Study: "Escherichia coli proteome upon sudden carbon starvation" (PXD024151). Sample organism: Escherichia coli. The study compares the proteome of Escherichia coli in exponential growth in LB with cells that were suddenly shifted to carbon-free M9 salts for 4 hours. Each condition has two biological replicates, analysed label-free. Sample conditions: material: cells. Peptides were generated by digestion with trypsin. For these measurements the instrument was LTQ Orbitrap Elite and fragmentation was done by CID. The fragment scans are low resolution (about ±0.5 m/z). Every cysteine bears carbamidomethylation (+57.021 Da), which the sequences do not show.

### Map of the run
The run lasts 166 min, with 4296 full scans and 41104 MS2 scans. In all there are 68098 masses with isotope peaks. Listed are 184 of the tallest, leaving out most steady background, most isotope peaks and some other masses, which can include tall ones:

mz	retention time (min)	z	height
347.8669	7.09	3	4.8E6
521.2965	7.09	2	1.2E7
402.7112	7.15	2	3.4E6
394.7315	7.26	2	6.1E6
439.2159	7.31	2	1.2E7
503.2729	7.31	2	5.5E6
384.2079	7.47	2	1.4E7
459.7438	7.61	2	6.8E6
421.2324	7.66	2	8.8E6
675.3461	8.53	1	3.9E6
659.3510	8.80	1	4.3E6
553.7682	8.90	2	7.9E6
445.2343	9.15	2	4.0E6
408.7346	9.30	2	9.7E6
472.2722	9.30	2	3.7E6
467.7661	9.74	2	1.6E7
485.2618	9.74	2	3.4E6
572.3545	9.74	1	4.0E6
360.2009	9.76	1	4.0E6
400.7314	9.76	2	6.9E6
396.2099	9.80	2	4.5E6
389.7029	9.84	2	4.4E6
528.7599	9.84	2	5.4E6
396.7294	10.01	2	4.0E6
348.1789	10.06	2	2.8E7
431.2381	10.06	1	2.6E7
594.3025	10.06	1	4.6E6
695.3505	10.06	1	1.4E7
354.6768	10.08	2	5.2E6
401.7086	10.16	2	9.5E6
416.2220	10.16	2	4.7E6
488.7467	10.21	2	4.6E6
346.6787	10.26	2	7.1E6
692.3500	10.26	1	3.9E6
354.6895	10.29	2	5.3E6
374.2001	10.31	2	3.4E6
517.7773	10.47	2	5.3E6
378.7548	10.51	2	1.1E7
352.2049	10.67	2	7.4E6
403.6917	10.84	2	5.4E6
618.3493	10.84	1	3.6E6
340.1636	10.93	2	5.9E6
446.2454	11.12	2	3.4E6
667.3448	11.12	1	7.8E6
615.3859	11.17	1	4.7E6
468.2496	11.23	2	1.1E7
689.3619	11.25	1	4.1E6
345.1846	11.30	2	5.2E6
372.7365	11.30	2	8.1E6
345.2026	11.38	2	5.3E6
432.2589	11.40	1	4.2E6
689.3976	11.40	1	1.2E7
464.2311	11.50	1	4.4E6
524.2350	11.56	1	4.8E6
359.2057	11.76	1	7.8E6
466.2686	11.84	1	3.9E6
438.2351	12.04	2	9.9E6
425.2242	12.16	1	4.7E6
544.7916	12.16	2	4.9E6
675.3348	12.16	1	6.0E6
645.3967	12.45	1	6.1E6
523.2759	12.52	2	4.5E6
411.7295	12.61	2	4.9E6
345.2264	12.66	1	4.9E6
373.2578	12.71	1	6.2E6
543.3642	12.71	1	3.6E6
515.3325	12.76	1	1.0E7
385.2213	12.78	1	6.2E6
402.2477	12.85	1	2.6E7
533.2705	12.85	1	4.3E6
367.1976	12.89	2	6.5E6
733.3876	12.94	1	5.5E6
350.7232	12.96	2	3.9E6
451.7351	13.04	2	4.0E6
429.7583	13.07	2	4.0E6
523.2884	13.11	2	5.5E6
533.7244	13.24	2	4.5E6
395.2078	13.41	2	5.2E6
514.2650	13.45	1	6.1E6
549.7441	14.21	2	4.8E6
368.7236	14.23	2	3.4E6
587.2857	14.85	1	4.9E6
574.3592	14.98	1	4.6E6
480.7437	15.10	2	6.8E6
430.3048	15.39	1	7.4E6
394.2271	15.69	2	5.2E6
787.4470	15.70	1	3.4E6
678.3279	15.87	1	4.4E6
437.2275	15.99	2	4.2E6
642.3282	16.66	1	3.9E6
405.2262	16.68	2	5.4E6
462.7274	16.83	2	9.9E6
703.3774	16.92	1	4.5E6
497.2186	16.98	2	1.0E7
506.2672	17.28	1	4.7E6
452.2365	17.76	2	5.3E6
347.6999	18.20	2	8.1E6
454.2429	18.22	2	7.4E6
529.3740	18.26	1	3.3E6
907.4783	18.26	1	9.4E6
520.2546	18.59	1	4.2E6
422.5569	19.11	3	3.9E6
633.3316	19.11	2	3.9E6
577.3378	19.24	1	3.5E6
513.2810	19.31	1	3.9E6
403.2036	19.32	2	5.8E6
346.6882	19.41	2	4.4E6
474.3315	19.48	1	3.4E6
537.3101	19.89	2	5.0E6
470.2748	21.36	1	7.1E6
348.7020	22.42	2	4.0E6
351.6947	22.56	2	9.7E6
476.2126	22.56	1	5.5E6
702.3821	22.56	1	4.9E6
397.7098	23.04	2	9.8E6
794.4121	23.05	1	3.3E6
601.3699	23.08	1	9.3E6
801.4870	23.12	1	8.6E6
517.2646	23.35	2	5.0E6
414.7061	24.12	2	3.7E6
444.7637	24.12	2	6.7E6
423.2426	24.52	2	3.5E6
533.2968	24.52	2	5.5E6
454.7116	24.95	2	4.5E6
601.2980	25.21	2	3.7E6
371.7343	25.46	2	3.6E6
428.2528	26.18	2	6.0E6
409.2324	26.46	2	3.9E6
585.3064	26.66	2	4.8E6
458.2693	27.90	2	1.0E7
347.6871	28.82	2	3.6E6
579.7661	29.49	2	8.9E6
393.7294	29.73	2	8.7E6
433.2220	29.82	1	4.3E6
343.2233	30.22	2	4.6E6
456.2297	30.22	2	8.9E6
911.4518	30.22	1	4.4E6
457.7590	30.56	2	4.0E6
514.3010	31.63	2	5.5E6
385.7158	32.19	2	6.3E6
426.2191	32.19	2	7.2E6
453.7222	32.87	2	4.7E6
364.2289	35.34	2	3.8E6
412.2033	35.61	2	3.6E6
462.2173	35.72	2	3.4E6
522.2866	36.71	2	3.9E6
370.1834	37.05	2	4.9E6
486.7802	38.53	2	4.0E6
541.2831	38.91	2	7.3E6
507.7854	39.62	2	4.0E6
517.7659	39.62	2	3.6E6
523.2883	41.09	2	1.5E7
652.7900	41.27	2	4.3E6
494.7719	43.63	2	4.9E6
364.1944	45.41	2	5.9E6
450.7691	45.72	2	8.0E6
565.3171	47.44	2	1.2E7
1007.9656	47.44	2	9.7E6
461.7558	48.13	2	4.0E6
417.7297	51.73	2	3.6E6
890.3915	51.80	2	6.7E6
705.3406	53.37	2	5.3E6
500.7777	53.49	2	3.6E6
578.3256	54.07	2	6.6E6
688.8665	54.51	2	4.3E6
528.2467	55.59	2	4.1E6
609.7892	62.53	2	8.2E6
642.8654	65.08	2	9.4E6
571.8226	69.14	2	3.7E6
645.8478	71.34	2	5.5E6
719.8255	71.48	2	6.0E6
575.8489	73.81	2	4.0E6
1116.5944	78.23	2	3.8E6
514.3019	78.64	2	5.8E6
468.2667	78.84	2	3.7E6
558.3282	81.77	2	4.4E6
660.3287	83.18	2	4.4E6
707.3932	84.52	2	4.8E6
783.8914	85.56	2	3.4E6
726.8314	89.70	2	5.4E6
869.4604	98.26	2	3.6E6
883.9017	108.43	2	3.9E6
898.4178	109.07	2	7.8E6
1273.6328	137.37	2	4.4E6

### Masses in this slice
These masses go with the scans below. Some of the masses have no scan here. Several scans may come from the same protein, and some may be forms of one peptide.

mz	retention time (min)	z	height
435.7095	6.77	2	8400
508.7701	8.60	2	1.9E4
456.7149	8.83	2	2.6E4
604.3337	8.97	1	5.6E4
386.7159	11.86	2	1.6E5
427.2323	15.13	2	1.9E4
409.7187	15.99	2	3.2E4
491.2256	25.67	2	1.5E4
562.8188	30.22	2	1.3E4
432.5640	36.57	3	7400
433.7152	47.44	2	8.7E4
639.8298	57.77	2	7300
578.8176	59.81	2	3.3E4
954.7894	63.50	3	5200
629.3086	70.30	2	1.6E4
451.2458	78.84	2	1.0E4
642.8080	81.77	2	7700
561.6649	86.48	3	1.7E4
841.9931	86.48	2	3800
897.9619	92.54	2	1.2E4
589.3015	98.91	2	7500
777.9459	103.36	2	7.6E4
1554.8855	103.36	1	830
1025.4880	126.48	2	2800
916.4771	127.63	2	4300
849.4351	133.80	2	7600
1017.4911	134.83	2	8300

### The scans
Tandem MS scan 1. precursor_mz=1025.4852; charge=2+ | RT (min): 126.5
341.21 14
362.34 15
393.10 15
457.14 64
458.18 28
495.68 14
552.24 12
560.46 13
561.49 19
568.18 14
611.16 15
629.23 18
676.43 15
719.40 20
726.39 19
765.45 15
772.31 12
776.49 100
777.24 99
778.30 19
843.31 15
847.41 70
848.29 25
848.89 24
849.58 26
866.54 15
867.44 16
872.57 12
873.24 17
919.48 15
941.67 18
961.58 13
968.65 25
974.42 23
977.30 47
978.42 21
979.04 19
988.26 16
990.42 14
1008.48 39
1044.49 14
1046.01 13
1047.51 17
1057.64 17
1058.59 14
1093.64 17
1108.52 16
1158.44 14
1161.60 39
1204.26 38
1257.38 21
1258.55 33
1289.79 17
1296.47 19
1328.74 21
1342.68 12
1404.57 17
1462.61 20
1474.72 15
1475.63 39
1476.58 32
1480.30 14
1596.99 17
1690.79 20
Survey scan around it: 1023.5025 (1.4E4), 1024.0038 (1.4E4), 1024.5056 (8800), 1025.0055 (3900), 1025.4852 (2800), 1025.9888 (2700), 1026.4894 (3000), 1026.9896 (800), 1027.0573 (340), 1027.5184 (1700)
Peaks accounted for: 457.14: y4, 719.40: y6, 776.49: y7, 847.41: y8, 1047.51: y10, 1474.72: y14, 1690.79: b16, 629.23: b6-H2O, 362.34: a3, 848.29: y8 13C
Interpretation: EM[+15.9949]ISVANEIAEAGFDPQGR, very likely, 90%
Source protein: Replicative DNA helicase DnaB (dnaB, P0ACB0)

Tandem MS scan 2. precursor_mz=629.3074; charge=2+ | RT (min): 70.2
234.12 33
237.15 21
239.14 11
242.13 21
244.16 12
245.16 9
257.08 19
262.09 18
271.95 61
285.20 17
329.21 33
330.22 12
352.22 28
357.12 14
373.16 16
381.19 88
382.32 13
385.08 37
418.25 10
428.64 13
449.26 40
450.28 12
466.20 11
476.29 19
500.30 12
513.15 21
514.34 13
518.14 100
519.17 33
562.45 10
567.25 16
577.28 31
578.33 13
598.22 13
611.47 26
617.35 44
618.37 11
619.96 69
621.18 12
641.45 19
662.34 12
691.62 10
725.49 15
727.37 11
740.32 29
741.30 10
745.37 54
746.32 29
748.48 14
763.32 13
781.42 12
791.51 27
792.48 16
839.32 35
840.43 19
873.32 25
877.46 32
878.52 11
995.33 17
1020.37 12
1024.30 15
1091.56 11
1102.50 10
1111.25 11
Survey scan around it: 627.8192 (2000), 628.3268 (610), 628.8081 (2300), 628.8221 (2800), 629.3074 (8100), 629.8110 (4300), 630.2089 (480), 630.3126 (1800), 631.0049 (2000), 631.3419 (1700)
Peaks accounted for: 234.12: y2, 381.19: y3, 518.14: y4, 617.35: y5, 745.37: y6, 373.16: y6^2, 873.32: y7, 271.95: b2, 385.08: b3, 513.15: b4, 740.32: b6, 877.46: b7, 727.37: y6-H2O, 357.12: a3, 619.96: parent-H2O^2, 382.32: y3 13C, 519.17: y4 13C, 618.37: y5 13C, 741.30: b6 13C, 746.32: y6 13C, 878.52: b7 13C
Interpretation: [-17.0265]-QCIQQVHFSK, near certain, 99%
Source protein: Uncharacterized HTH-type transcriptional regulator YciT (yciT, P76034)

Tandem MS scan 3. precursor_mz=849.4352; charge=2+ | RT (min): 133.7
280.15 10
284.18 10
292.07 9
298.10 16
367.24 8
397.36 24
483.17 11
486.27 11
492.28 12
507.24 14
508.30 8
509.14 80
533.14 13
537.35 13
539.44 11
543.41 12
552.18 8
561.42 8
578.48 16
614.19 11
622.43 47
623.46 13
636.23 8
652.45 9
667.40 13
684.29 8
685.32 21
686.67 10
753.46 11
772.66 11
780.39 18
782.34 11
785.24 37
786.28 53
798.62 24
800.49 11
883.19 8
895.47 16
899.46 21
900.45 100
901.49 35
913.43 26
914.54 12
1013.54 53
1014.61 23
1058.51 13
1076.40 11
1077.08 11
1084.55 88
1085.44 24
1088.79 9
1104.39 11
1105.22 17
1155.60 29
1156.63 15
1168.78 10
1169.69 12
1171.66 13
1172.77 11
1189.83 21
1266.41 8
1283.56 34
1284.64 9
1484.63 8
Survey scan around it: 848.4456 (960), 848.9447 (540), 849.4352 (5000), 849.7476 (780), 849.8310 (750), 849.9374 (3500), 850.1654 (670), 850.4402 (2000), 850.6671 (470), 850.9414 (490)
Peaks accounted for: 509.14: y5, 622.43: y6, 785.24: y7, 900.45: y8, 1013.54: y9, 507.24: y9^2, 1084.55: y10, 1155.60: y11, 578.48: y11^2, 1283.56: y12, 543.41: b5, 614.19: b6, 685.32: b7, 798.62: b8, 913.43: b9, 1189.83: b11, 492.28: y5-NH3, 883.19: y8-NH3, 298.10: b3-H2O, 397.36: b4-H2O, 667.40: b7-H2O, 780.39: b8-H2O, 895.47: b9-H2O, 1058.51: b10-H2O, 1171.66: b11-H2O, 623.46: y6 13C, 901.49: y8 13C, 914.54: b9 13C, 1014.61: y9 13C, 1085.44: y10 13C, 1156.63: y11 13C, 1172.77: b11-H2O 13C, 1284.64: y12 13C
Interpretation: ITTVQAAIDYIN[-17.0265]GHQA, toss-up, 45% or ITTVQAAIDYINGHQ[-17.0265]A, long shot, 25%
Source protein: Acyl carrier protein (acpP, P0A6B0), if the peptide is right

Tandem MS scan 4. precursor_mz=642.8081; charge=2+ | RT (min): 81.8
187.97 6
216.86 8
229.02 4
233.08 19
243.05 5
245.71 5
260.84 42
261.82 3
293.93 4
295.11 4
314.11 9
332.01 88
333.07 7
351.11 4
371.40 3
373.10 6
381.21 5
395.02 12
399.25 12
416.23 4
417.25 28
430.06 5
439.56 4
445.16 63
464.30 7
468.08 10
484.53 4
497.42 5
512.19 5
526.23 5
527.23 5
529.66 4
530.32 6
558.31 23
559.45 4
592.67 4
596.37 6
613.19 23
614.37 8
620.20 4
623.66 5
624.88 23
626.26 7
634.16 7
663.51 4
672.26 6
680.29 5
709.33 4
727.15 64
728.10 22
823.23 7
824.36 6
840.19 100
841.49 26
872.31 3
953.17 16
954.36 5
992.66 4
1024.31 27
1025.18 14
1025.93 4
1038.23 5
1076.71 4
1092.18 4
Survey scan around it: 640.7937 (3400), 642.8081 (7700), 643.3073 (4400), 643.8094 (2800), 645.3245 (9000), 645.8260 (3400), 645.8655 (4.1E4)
Peaks accounted for: 293.93: y2, 395.02: y3, 526.23: y4, 613.19: y5, 727.15: y6, 840.19: y7, 953.17: y8, 1024.31: y9, 260.84: b2, 332.01: b3, 445.16: b4, 558.31: b5, 672.26: b6, 823.23: y7-NH3, 468.08: y8-H2O^2, 243.05: b2-H2O, 314.11: b3-H2O, 872.31: b8-H2O, 233.08: a2, 417.25: a4, 559.45: b5 13C, 614.37: y5 13C, 728.10: y6 13C, 954.36: y8 13C, 1025.18: y9 13C
Interpretation: MEAIINSMTM[+15.9949]K, very likely, 95%
Source protein: Signal recognition particle protein (ffh, P0AGD9)

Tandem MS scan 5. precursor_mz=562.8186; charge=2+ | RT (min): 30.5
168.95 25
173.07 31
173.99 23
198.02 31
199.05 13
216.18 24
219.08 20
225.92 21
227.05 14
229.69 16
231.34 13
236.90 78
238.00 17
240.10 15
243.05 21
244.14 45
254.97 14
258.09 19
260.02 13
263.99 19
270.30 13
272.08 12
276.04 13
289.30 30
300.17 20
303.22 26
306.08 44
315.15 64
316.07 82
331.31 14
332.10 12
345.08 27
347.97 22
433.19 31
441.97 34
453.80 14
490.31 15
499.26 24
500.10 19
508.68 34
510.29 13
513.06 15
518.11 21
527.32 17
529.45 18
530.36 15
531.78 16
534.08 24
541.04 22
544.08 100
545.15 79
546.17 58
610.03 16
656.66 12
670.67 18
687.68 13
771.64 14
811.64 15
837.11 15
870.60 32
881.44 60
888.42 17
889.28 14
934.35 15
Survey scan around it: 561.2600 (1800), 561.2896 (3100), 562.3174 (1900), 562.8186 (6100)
Peaks accounted for: nothing assigned
Interpretation: unidentified

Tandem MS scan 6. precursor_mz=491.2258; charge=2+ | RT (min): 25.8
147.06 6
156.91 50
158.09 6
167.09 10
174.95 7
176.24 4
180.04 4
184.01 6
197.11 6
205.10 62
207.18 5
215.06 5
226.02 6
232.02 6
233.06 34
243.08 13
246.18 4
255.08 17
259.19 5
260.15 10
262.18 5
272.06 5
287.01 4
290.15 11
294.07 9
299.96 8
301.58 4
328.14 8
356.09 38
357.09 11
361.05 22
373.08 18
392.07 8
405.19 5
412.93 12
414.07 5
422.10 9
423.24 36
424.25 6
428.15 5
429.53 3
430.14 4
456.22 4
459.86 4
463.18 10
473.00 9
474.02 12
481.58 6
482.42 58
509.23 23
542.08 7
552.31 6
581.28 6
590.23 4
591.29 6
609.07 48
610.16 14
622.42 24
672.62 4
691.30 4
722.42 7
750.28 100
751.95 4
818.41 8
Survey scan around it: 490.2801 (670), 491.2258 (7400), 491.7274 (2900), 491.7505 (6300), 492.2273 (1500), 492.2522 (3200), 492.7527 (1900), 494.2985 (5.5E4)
Peaks accounted for: 147.06: y1, 294.07: y2, 423.24: y3, 552.31: y4, 609.07: y5, 722.42: y6, 260.15: b2, 373.08: b3, 430.14: b4, 405.19: y3-H2O, 591.29: y5-H2O, 243.08: b2-NH3, 356.09: b3-NH3, 542.08: b5-NH3, 232.02: a2, 482.42: parent-H2O^2, 357.09: b3-NH3 13C, 424.25: y3 13C, 610.16: y5 13C
Interpretation: QMLGEEM[+15.9949]K, near certain, 99%
Source protein: Malate synthase A (aceB, P08997)

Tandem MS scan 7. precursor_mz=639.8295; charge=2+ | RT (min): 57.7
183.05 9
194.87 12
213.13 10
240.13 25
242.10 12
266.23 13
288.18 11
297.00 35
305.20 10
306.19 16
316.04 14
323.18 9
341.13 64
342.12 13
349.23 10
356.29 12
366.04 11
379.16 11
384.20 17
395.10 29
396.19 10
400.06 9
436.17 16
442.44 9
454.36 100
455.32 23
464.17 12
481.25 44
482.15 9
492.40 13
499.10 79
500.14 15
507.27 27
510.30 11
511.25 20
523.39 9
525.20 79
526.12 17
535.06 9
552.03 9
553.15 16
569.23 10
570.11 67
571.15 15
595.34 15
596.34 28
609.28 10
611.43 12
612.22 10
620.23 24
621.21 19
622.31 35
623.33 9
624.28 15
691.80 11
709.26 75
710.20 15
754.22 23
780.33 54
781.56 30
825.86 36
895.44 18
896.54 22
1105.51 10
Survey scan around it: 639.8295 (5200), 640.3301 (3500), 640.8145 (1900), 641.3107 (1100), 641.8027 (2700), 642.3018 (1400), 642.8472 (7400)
Peaks accounted for: 341.13: y3, 454.36: y4, 525.20: y5, 709.26: y7, 780.33: y8, 895.44: y9, 240.13: b2, 297.00: b3, 384.20: b4, 499.10: b5, 570.11: b6, 754.22: b8, 323.18: y3-H2O, 436.17: y4-H2O, 507.27: y5-H2O, 366.04: b4-H2O, 552.03: b6-H2O, 553.15: b6-NH3, 455.32: y4 13C, 500.14: b5 13C, 526.12: y5 13C, 571.15: b6 13C, 710.20: y7 13C
Interpretation: [-17.0265]-QQGSDAALALGHK, near certain, 99%
Source protein: tRNA 2-selenouridine synthase (selU, Q8XCZ2)

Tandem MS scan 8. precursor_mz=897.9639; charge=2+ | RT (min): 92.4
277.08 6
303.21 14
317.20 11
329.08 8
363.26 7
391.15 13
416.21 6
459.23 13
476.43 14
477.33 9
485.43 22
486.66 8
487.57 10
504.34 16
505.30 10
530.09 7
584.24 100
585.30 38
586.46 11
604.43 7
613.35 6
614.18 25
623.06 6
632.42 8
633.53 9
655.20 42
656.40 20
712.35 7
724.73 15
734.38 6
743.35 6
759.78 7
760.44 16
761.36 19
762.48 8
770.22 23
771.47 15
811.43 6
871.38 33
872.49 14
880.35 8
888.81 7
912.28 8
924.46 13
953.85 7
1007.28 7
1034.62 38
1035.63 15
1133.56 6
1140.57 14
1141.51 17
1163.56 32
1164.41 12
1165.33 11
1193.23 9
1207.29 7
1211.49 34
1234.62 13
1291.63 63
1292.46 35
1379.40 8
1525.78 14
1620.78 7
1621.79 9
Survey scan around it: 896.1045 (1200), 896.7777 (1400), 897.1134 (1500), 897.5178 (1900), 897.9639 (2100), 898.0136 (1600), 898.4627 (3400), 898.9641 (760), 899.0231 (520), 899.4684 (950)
Peaks accounted for: 303.21: y2, 416.21: y3, 487.57: y4, 584.24: y5, 655.20: y6, 770.22: y7, 871.38: y8, 1034.62: y9, 1163.56: y10, 1234.62: y11, 1291.63: y12, 724.73: y14^2, 759.78: y15^2, 277.08: b2, 504.34: b5, 632.42: b7, 761.36: b8, 924.46: b9, 1140.57: b11, 1211.49: b12, 1379.40: b14, 1620.78: b16, 614.18: b7-H2O, 743.35: b8-H2O, 1007.28: b10-H2O, 476.43: a5, 604.43: a7, 888.81: parent-H2O^2, 585.30: y5 13C, 656.40: y6 13C, 762.48: b8 13C, 872.49: y8 13C, 1035.63: y9 13C, 1164.41: y10 13C, 1292.46: y12 13C
Interpretation: YIAGVGAEYTDAPALQR, near certain, 99%
Source protein: Adenine deaminase (ade, P31441)

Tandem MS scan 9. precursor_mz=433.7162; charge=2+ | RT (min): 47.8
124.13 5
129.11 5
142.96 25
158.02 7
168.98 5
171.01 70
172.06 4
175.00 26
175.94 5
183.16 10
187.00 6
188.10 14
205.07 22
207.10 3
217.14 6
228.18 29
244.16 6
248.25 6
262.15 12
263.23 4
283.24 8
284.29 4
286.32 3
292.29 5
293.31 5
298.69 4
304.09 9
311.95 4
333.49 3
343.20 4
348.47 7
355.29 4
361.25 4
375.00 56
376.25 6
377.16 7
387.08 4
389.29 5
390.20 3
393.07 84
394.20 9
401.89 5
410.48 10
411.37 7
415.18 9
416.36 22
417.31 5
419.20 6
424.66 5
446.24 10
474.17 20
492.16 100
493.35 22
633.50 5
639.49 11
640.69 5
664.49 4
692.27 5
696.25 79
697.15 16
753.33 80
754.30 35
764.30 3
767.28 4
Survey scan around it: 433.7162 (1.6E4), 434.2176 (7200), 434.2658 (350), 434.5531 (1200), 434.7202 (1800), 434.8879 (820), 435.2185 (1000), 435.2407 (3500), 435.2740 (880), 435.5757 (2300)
Peaks accounted for: 375.00: y3, 304.09: b3, 492.16: b5, 474.17: b5-H2O, 175.00: b2 or y1, 493.35: b5 13C
Interpretation: SSESTSIR, very likely, 90%
Source protein: Chemotaxis protein CheA (cheA, Q8XCF5)

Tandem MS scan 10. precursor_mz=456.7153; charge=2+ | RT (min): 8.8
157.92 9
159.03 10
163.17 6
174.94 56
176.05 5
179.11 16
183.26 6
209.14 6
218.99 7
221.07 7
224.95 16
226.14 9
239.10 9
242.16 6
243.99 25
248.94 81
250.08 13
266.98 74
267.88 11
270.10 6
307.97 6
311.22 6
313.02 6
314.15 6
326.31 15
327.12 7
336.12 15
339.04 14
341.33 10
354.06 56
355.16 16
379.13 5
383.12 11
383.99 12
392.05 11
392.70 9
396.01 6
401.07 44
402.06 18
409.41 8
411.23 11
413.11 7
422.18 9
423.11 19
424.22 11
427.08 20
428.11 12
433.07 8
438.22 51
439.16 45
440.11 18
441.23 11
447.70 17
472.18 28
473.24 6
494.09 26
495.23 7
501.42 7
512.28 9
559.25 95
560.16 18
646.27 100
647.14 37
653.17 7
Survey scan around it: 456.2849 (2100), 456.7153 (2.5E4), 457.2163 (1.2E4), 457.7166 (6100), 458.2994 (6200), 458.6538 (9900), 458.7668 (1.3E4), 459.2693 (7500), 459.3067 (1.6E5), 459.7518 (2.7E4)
Peaks accounted for: 174.94: y1, 401.07: y3, 472.18: y4, 559.25: y5, 646.27: y6, 266.98: b2, 354.06: b3, 512.28: b5, 248.94: b2-H2O, 336.12: b3-H2O, 423.11: b4-H2O, 494.09: b5-H2O, 239.10: a2, 413.11: a4, 383.12: y3-H2O or y7-H2O^2, 447.70: parent-H2O^2, 355.16: b3 13C, 473.24: y4 13C, 495.23: b5-H2O 13C, 560.16: y5 13C, 647.14: y6 13C
Interpretation: [+42.0106]-SHSSAPER, near certain, 99%
Source protein: Nitrate/nitrite antiporter NarK (narK, P10903)

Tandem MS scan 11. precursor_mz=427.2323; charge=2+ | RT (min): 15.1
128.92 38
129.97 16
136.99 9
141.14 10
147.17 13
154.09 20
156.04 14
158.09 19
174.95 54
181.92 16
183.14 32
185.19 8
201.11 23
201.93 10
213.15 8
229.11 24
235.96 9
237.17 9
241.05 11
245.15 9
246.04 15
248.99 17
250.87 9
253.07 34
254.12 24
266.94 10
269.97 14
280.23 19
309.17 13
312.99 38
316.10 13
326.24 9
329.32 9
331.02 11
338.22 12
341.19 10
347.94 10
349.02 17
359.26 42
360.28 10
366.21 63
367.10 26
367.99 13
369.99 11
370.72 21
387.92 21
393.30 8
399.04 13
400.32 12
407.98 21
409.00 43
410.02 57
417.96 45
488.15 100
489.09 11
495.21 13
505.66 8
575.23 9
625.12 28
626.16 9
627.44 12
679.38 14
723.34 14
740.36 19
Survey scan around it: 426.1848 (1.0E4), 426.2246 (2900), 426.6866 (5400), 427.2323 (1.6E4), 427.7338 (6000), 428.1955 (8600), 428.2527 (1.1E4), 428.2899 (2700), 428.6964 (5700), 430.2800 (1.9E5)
Peaks accounted for: 174.95: y1, 246.04: y2, 359.26: y3, 488.15: y4, 740.36: y6, 370.72: y6^2, 229.11: b2, 366.21: b3, 495.21: b4, 679.38: b6, 158.09: y1-NH3, 341.19: y3-H2O, 723.34: y6-NH3, 201.11: a2, 338.22: a3, 417.96: parent-H2O^2, 360.28: y3 13C, 489.09: y4 13C
Interpretation: LDHEIAR, near certain, 99%
Source protein: Uncharacterized protein YdcH (ydcH, P0ACW6)

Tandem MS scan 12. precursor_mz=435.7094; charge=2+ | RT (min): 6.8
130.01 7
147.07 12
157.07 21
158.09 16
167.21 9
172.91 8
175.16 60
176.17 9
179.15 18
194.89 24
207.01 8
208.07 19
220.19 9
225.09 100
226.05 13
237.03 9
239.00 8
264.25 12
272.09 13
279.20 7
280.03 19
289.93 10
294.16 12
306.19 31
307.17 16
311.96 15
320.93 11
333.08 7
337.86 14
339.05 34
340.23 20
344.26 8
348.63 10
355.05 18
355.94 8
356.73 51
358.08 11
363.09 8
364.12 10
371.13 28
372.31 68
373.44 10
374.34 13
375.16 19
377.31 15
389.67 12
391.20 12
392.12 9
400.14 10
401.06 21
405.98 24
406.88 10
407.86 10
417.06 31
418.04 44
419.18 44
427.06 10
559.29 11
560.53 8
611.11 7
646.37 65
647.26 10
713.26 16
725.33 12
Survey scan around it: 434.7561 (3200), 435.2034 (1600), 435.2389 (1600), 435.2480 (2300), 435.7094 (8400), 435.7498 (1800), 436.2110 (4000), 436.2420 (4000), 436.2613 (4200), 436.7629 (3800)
Against scan 10, the neutral mass is about 42.01 Da lighter. Shared peaks include scan 10's y1, y3, y5 and y6. Moved by the same mass: scan 10's b2 to 225.09, b3 to 311.96.
Peaks accounted for: 175.16: y1, 401.06: y3, 559.29: y5, 646.37: y6, 225.09: b2, 311.96: b3, 157.07: y1-H2O, 207.01: b2-H2O, 294.16: b3-H2O, 647.26: y6 13C
Interpretation: SHSSAPER, near certain, 99%
Source protein: Nitrate/nitrite antiporter NarK (narK, P10903)

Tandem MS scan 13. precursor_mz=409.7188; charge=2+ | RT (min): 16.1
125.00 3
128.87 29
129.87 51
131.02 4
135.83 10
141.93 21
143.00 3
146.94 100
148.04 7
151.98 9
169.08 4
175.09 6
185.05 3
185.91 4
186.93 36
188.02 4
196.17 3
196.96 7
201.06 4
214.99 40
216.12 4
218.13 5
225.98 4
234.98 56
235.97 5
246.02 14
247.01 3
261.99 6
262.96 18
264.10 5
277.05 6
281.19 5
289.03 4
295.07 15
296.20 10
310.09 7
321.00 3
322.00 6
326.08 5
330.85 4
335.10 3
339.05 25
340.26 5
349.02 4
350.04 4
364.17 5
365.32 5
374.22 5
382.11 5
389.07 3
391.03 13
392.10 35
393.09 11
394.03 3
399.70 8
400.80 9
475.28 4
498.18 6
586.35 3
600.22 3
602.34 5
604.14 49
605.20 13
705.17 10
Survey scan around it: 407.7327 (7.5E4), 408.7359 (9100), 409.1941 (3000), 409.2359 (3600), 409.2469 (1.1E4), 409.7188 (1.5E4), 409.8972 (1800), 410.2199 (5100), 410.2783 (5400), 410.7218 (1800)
Peaks accounted for: 146.94: y1, 246.02: y2, 604.14: y5, 705.17: y6, 214.99: b2, 196.96: b2-H2O, 326.08: b3-H2O, 186.93: a2, 400.80: parent-H2O^2, 605.20: y5 13C
Interpretation: LTEDNVK, near certain, 99%
Source protein: Signal recognition particle protein (ffh, P0AGD9)

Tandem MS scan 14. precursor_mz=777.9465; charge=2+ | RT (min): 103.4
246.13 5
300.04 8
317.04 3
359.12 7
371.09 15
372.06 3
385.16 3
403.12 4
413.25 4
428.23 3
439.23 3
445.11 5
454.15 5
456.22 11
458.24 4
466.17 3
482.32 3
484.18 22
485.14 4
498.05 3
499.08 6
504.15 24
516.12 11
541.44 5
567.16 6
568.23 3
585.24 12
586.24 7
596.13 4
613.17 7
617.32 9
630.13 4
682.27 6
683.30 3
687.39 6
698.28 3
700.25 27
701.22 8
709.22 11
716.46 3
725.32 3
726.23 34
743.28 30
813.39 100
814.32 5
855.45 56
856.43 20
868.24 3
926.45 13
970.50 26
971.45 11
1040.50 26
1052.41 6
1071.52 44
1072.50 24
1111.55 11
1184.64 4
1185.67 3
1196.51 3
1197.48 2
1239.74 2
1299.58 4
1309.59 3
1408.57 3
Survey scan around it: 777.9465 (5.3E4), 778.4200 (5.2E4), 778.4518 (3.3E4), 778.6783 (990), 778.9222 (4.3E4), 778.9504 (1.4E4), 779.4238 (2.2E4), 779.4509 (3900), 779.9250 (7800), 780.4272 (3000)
Peaks accounted for: 246.13: y2, 359.12: y3, 458.24: y4, 687.39: y7, 855.45: y9, 428.23: y9^2, 970.50: y10, 1071.52: y11, 1184.64: y12, 1299.58: y13, 371.09: b4, 484.18: b5, 585.24: b6, 700.25: b7, 868.24: b9, 1196.51: b13, 1309.59: b14, 1408.57: b15, 466.17: b5-H2O, 567.16: b6-H2O, 682.27: b7-H2O, 456.22: a5, 372.06: b4 13C, 485.14: b5 13C, 683.30: b7-H2O 13C, 701.22: b7 13C, 856.43: y9 13C, 971.45: y10 13C, 1072.50: y11 13C, 1185.67: y12 13C, 1197.48: b13 13C
Interpretation: ALADITDPATGAVIVK, near certain, 99%
Source protein: Formate dehydrogenase-O major subunit (fdoG, P32176)

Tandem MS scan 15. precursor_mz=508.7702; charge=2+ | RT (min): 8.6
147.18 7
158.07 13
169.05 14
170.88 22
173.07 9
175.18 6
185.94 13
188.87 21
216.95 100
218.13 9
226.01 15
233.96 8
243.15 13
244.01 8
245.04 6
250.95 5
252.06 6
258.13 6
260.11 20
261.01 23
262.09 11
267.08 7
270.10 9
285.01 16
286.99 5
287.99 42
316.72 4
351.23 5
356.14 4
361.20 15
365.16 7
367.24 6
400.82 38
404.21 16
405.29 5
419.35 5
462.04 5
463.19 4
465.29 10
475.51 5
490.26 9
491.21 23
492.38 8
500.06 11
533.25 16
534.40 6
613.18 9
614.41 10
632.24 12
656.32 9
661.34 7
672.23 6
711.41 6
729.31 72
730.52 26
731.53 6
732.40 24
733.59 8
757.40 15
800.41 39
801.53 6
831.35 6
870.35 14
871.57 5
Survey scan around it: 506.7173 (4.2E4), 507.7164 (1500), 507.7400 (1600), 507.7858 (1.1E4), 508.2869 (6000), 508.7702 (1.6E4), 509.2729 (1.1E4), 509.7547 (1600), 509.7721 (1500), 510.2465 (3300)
Peaks accounted for: 147.18: y1, 404.21: y3, 533.25: y4, 267.08: y4^2, 632.24: y5, 316.72: y5^2, 729.31: y6, 365.16: y6^2, 800.41: y7, 400.82: y7^2, 216.95: b2, 287.99: b3, 613.18: b6, 870.35: b8, 711.41: y6-H2O, 270.10: b3-H2O, 260.11: a3, 405.29: y3 13C, 534.40: y4 13C, 801.53: y7 13C
Interpretation: TDAPVEKEK, near certain, 99%
Source protein: Protein TsgA (tsgA, P60778)

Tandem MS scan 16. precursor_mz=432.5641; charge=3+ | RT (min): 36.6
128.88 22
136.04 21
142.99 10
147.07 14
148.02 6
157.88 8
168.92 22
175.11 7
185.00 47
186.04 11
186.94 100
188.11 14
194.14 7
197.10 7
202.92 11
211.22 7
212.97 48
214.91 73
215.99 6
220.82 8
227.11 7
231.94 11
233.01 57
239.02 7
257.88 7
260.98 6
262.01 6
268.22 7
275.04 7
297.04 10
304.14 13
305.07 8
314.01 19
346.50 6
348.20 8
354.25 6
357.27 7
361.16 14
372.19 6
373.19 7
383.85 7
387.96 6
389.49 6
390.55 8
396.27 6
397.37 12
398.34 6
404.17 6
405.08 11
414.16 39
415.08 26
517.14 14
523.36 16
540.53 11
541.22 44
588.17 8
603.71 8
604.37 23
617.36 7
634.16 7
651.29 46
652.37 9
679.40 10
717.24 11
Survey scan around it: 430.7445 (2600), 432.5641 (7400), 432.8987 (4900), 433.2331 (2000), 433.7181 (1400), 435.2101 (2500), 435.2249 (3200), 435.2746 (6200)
Peaks accounted for: 147.07: y1, 314.01: b3, 297.04: b3-NH3
Interpretation: QQGSDAALALGHK, toss-up, 45%
Source protein: tRNA 2-selenouridine synthase (selU, Q8XCZ2), if the peptide is right

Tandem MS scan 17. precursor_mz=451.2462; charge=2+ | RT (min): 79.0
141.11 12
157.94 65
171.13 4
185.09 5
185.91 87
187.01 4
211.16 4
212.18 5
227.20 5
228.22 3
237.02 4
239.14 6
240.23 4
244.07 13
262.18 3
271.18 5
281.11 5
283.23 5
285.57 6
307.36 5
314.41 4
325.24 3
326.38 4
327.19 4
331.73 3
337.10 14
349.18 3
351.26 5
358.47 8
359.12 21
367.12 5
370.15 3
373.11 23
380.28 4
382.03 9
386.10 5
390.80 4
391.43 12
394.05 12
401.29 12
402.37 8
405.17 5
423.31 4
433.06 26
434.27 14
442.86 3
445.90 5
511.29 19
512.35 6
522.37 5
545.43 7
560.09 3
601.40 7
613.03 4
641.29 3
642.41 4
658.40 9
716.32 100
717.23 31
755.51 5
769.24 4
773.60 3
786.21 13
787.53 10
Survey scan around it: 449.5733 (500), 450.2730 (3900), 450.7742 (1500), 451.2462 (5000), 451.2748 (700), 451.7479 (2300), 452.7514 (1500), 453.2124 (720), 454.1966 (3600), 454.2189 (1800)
Peaks accounted for: 244.07: y2, 391.43: y3, 716.32: y6, 359.12: y6^2, 787.53: y7, 185.91: b2, 283.23: b3, 511.29: b5, 658.40: b6, 786.21: b7, 227.20: y2-NH3, 373.11: y3-H2O, 601.40: y5-H2O, 641.29: b6-NH3, 157.94: a2, 512.35: b5 13C, 717.23: y6 13C
Interpretation: NAPLDFKP, near certain, 99%
Source protein: Tol-Pal system protein TolA (tolA, P19934)

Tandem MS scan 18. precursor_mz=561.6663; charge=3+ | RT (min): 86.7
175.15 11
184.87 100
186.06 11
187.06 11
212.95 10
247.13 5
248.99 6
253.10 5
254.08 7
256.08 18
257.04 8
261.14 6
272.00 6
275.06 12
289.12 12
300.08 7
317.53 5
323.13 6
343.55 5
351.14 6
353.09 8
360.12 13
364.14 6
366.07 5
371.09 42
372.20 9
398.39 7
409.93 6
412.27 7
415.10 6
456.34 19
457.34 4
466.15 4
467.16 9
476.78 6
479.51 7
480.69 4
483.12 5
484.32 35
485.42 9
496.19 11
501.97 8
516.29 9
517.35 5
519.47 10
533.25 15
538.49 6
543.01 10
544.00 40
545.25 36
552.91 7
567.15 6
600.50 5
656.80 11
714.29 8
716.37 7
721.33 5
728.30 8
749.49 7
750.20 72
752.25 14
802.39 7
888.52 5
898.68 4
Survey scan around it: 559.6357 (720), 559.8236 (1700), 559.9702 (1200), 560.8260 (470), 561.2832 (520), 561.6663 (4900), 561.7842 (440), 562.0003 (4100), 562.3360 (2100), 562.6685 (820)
Peaks accounted for: 275.06: y2, 600.50: y12^2, 656.80: y13^2, 750.20: y15^2, 184.87: b2, 256.08: b3, 371.09: b4, 484.32: b5, 353.09: b4-H2O, 466.15: b5-H2O, 714.29: y7 or y14^2, 372.20: b4 13C
Interpretation: ALADITDPATGAVIVKK, very likely, 90%
Source protein: Formate dehydrogenase-O major subunit (fdoG, P32176)

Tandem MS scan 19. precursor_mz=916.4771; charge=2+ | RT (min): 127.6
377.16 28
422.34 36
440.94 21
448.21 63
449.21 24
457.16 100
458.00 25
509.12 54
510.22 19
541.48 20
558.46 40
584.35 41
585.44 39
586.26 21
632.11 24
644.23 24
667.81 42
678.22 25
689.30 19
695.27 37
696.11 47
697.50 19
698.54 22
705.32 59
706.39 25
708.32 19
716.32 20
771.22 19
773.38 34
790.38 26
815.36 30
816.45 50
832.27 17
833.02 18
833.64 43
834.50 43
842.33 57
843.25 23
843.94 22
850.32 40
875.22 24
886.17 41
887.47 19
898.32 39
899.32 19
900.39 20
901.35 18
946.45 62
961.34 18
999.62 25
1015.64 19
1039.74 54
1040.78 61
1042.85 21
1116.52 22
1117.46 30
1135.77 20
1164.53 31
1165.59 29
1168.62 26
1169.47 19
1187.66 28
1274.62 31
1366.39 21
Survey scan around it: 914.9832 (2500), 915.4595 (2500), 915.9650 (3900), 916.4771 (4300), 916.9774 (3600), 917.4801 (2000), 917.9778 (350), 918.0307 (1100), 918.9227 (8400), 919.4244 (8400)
Peaks accounted for: 457.16: y4, 558.46: y5, 705.32: y6, 946.45: y8, 509.12: y9^2, 1164.53: y10, 1366.39: y12, 815.36: b8, 886.17: b9, 1274.62: b12, 377.16: b4-H2O, 448.21: b5-H2O, 999.62: b10 or y9-H2O, 458.00: y4 13C, 706.39: y6 13C, 1165.59: y10 13C
Interpretation: [-17.0265]-QPVSASDFALQFTPGKR, near certain, 99%
Source protein: Adenine deaminase (ade, P31441)

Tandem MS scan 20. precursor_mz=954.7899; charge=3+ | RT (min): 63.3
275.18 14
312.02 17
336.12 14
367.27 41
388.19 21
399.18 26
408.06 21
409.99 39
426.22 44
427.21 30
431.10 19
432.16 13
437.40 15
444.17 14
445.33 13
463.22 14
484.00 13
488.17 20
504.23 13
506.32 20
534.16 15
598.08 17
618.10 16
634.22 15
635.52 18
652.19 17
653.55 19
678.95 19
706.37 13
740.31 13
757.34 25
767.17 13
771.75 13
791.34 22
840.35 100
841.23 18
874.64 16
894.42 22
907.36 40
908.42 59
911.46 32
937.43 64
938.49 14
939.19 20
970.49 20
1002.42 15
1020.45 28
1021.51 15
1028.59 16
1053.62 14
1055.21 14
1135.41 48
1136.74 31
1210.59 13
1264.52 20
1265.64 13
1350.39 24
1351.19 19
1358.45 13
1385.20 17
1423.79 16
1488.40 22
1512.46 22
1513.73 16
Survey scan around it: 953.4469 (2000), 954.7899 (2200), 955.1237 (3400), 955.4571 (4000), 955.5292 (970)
Peaks accounted for: 388.19: y3, 907.36: y8, 1020.45: y9, 1135.41: y10, 1350.39: y13, 740.31: y15^2, 444.17: b5, 1512.46: b17, 1358.45: b29^2, 1002.42: y9-H2O, 652.19: b8-NH3, 791.34: b18-H2O^2, 1021.51: y9 13C, 1351.19: y13 13C
Interpretation: GNNASPAGSGNTKNNGASGADINNYAGQIK, very likely, 90%
Source protein: Tol-Pal system protein TolA (tolA, P19934)

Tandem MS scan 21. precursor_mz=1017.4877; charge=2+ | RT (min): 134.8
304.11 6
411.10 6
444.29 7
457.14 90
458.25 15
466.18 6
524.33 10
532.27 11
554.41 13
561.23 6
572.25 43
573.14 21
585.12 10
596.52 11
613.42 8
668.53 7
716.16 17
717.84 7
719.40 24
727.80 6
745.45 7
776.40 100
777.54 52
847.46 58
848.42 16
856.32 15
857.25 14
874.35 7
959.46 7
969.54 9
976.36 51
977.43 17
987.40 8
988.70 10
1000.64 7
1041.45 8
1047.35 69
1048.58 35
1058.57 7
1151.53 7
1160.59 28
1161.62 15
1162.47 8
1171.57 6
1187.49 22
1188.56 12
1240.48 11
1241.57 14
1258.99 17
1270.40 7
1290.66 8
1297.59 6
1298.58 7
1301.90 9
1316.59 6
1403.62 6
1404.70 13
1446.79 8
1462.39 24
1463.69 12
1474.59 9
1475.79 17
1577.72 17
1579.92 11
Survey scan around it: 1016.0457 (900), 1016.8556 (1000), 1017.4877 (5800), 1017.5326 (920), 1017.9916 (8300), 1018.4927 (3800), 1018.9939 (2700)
Against scan 1, this peptide measures about 15.99 Da lighter. Recurring here: scan 1's y4, y6, y7, y8, y10 and y14.
Peaks accounted for: 457.14: y4, 572.25: y5, 719.40: y6, 776.40: y7, 847.46: y8, 976.36: y9, 1047.35: y10, 524.33: y10^2, 1160.59: y11, 1403.62: y13, 1474.59: y14, 745.45: b7, 874.35: b8, 987.40: b9, 1058.57: b10, 1187.49: b11, 1577.72: b15, 613.42: b6-H2O, 856.32: b8-H2O, 969.54: b9-H2O, 1041.45: b10-NH3, 1240.48: b12-H2O, 1241.57: b12-NH3, 1297.59: b13-H2O, 1298.58: b13-NH3, 532.27: a5, 458.25: y4 13C, 573.14: y5 13C, 777.54: y7 13C, 848.42: y8 13C, 977.43: y9 13C, 1161.62: y11 13C, 1188.56: b11 13C
Interpretation: EMISVANEIAEAGFDPQGR, near certain, 99%
Source protein: Replicative DNA helicase DnaB (dnaB, P0ACB0)

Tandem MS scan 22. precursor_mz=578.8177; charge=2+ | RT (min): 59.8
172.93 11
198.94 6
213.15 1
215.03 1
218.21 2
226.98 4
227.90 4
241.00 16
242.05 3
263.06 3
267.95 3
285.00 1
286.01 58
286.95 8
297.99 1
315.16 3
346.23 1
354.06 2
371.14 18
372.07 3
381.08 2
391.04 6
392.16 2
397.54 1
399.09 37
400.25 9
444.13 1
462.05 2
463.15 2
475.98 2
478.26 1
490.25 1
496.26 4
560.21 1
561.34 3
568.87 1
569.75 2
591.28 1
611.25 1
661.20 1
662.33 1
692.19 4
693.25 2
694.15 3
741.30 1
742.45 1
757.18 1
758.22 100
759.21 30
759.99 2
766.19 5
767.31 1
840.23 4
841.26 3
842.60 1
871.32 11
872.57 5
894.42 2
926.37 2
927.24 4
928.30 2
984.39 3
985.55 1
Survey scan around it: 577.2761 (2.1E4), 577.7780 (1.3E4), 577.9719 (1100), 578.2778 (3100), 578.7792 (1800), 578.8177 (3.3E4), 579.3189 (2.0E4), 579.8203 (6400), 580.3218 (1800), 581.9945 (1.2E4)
Peaks accounted for: 263.06: y2, 391.04: y3, 758.22: y7, 871.32: y8, 984.39: y9, 172.93: b2, 286.01: b3, 399.09: b4, 496.26: b5, 766.19: b8, 267.95: b3-H2O, 381.08: b4-H2O, 371.14: a4, 392.16: y3 13C, 400.25: b4 13C, 759.21: y7 13C, 767.31: b8 13C, 985.55: y9 13C
Interpretation: TAIIPGNVKDE, near certain, 99%
Source protein: HTH-type transcriptional repressor FabR (fabR, Q7A964)

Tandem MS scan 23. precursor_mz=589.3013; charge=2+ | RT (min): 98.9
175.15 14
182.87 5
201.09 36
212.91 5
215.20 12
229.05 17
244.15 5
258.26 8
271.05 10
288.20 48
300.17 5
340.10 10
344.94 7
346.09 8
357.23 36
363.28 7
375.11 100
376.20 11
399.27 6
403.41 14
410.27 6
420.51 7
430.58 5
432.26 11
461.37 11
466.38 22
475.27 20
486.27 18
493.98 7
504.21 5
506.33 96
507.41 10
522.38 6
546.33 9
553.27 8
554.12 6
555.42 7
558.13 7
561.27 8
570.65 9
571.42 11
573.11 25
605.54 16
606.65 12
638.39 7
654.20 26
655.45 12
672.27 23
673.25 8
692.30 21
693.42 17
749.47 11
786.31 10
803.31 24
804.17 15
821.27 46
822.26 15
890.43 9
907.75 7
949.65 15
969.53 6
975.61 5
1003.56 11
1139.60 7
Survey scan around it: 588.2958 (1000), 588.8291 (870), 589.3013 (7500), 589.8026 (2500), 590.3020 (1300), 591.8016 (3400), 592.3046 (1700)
Peaks accounted for: 175.15: y1, 288.20: y2, 375.11: y3, 506.33: y4, 605.54: y5, 692.30: y6, 821.27: y7, 949.65: y8, 475.27: y8^2, 229.05: b2, 357.23: b3, 486.27: b4, 573.11: b5, 672.27: b6, 803.31: b7, 890.43: b8, 1003.56: b9, 466.38: y8-H2O^2, 340.10: b3-NH3, 654.20: b6-H2O, 786.31: b7-NH3, 201.09: a2, 376.20: y3 13C, 507.41: y4 13C, 673.25: b6 13C, 804.17: b7 13C, 822.26: y7 13C
Interpretation: DLQESVMSIR, near certain, 99%
Source protein: Chemotaxis protein CheA (cheA, Q8XCF5)

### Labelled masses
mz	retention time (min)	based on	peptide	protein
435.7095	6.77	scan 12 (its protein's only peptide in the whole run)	SHSSAPER	narK (rests on one peptide)
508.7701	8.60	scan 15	TDAPVEKEK	tsgA
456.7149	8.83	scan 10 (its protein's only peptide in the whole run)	[+42.0106]-SHSSAPER	narK (rests on one peptide)
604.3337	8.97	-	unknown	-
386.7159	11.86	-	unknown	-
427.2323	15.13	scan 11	LDHEIAR	ydcH
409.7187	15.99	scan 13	LTEDNVK	ffh
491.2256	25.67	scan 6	QMLGEEM[+15.9949]K	aceB
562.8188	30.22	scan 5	unknown	-
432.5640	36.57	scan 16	QQGSDAALALGHK (only a guess)	selU, if the peptide is right
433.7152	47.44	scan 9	SSESTSIR	cheA
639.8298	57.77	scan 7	[-17.0265]-QQGSDAALALGHK	selU
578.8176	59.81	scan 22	TAIIPGNVKDE	fabR
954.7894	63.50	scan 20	GNNASPAGSGNTKNNGASGADINNYAGQIK	tolA
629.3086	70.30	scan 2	[-17.0265]-QCIQQVHFSK	yciT
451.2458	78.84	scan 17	NAPLDFKP	tolA
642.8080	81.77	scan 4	MEAIINSMTM[+15.9949]K	ffh
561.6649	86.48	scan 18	ALADITDPATGAVIVKK	fdoG
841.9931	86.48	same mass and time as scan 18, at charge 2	ALADITDPATGAVIVKK	fdoG
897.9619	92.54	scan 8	YIAGVGAEYTDAPALQR	ade
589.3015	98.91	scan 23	DLQESVMSIR	cheA
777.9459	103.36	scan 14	ALADITDPATGAVIVK	fdoG
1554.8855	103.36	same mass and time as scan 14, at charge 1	ALADITDPATGAVIVK	fdoG
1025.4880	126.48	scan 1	EM[+15.9949]ISVANEIAEAGFDPQGR	dnaB
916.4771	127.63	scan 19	[-17.0265]-QPVSASDFALQFTPGKR	ade
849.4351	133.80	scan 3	ITTVQAAIDYIN[-17.0265]GHQA (only a guess)	acpP, if the peptide is right
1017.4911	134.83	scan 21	EMISVANEIAEAGFDPQGR	dnaB

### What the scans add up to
- Scans 4 and 13: 2 peptides of Signal recognition particle protein (ffh, P0AGD9). These scans cover residues 22-28 and 376-386 of its 453 residues.
- Scans 8 and 19: 2 peptides of Adenine deaminase (ade, P31441). These scans cover residues 58-74 and 391-407 of its 588 residues.
- Scans 9 and 23: 2 peptides of Chemotaxis protein CheA (cheA, Q8XCF5). These scans cover residues 258-265 and 316-325 of its 654 residues.
- Scans 14 and 18: 2 peptides of Formate dehydrogenase-O major subunit (fdoG, P32176). These scans cover residues 701-717 of its 1016 residues.
- Scans 17 and 20: 2 peptides of Tol-Pal system protein TolA (tolA, P19934). These scans cover residues 316-345 and 414-421 of its 421 residues.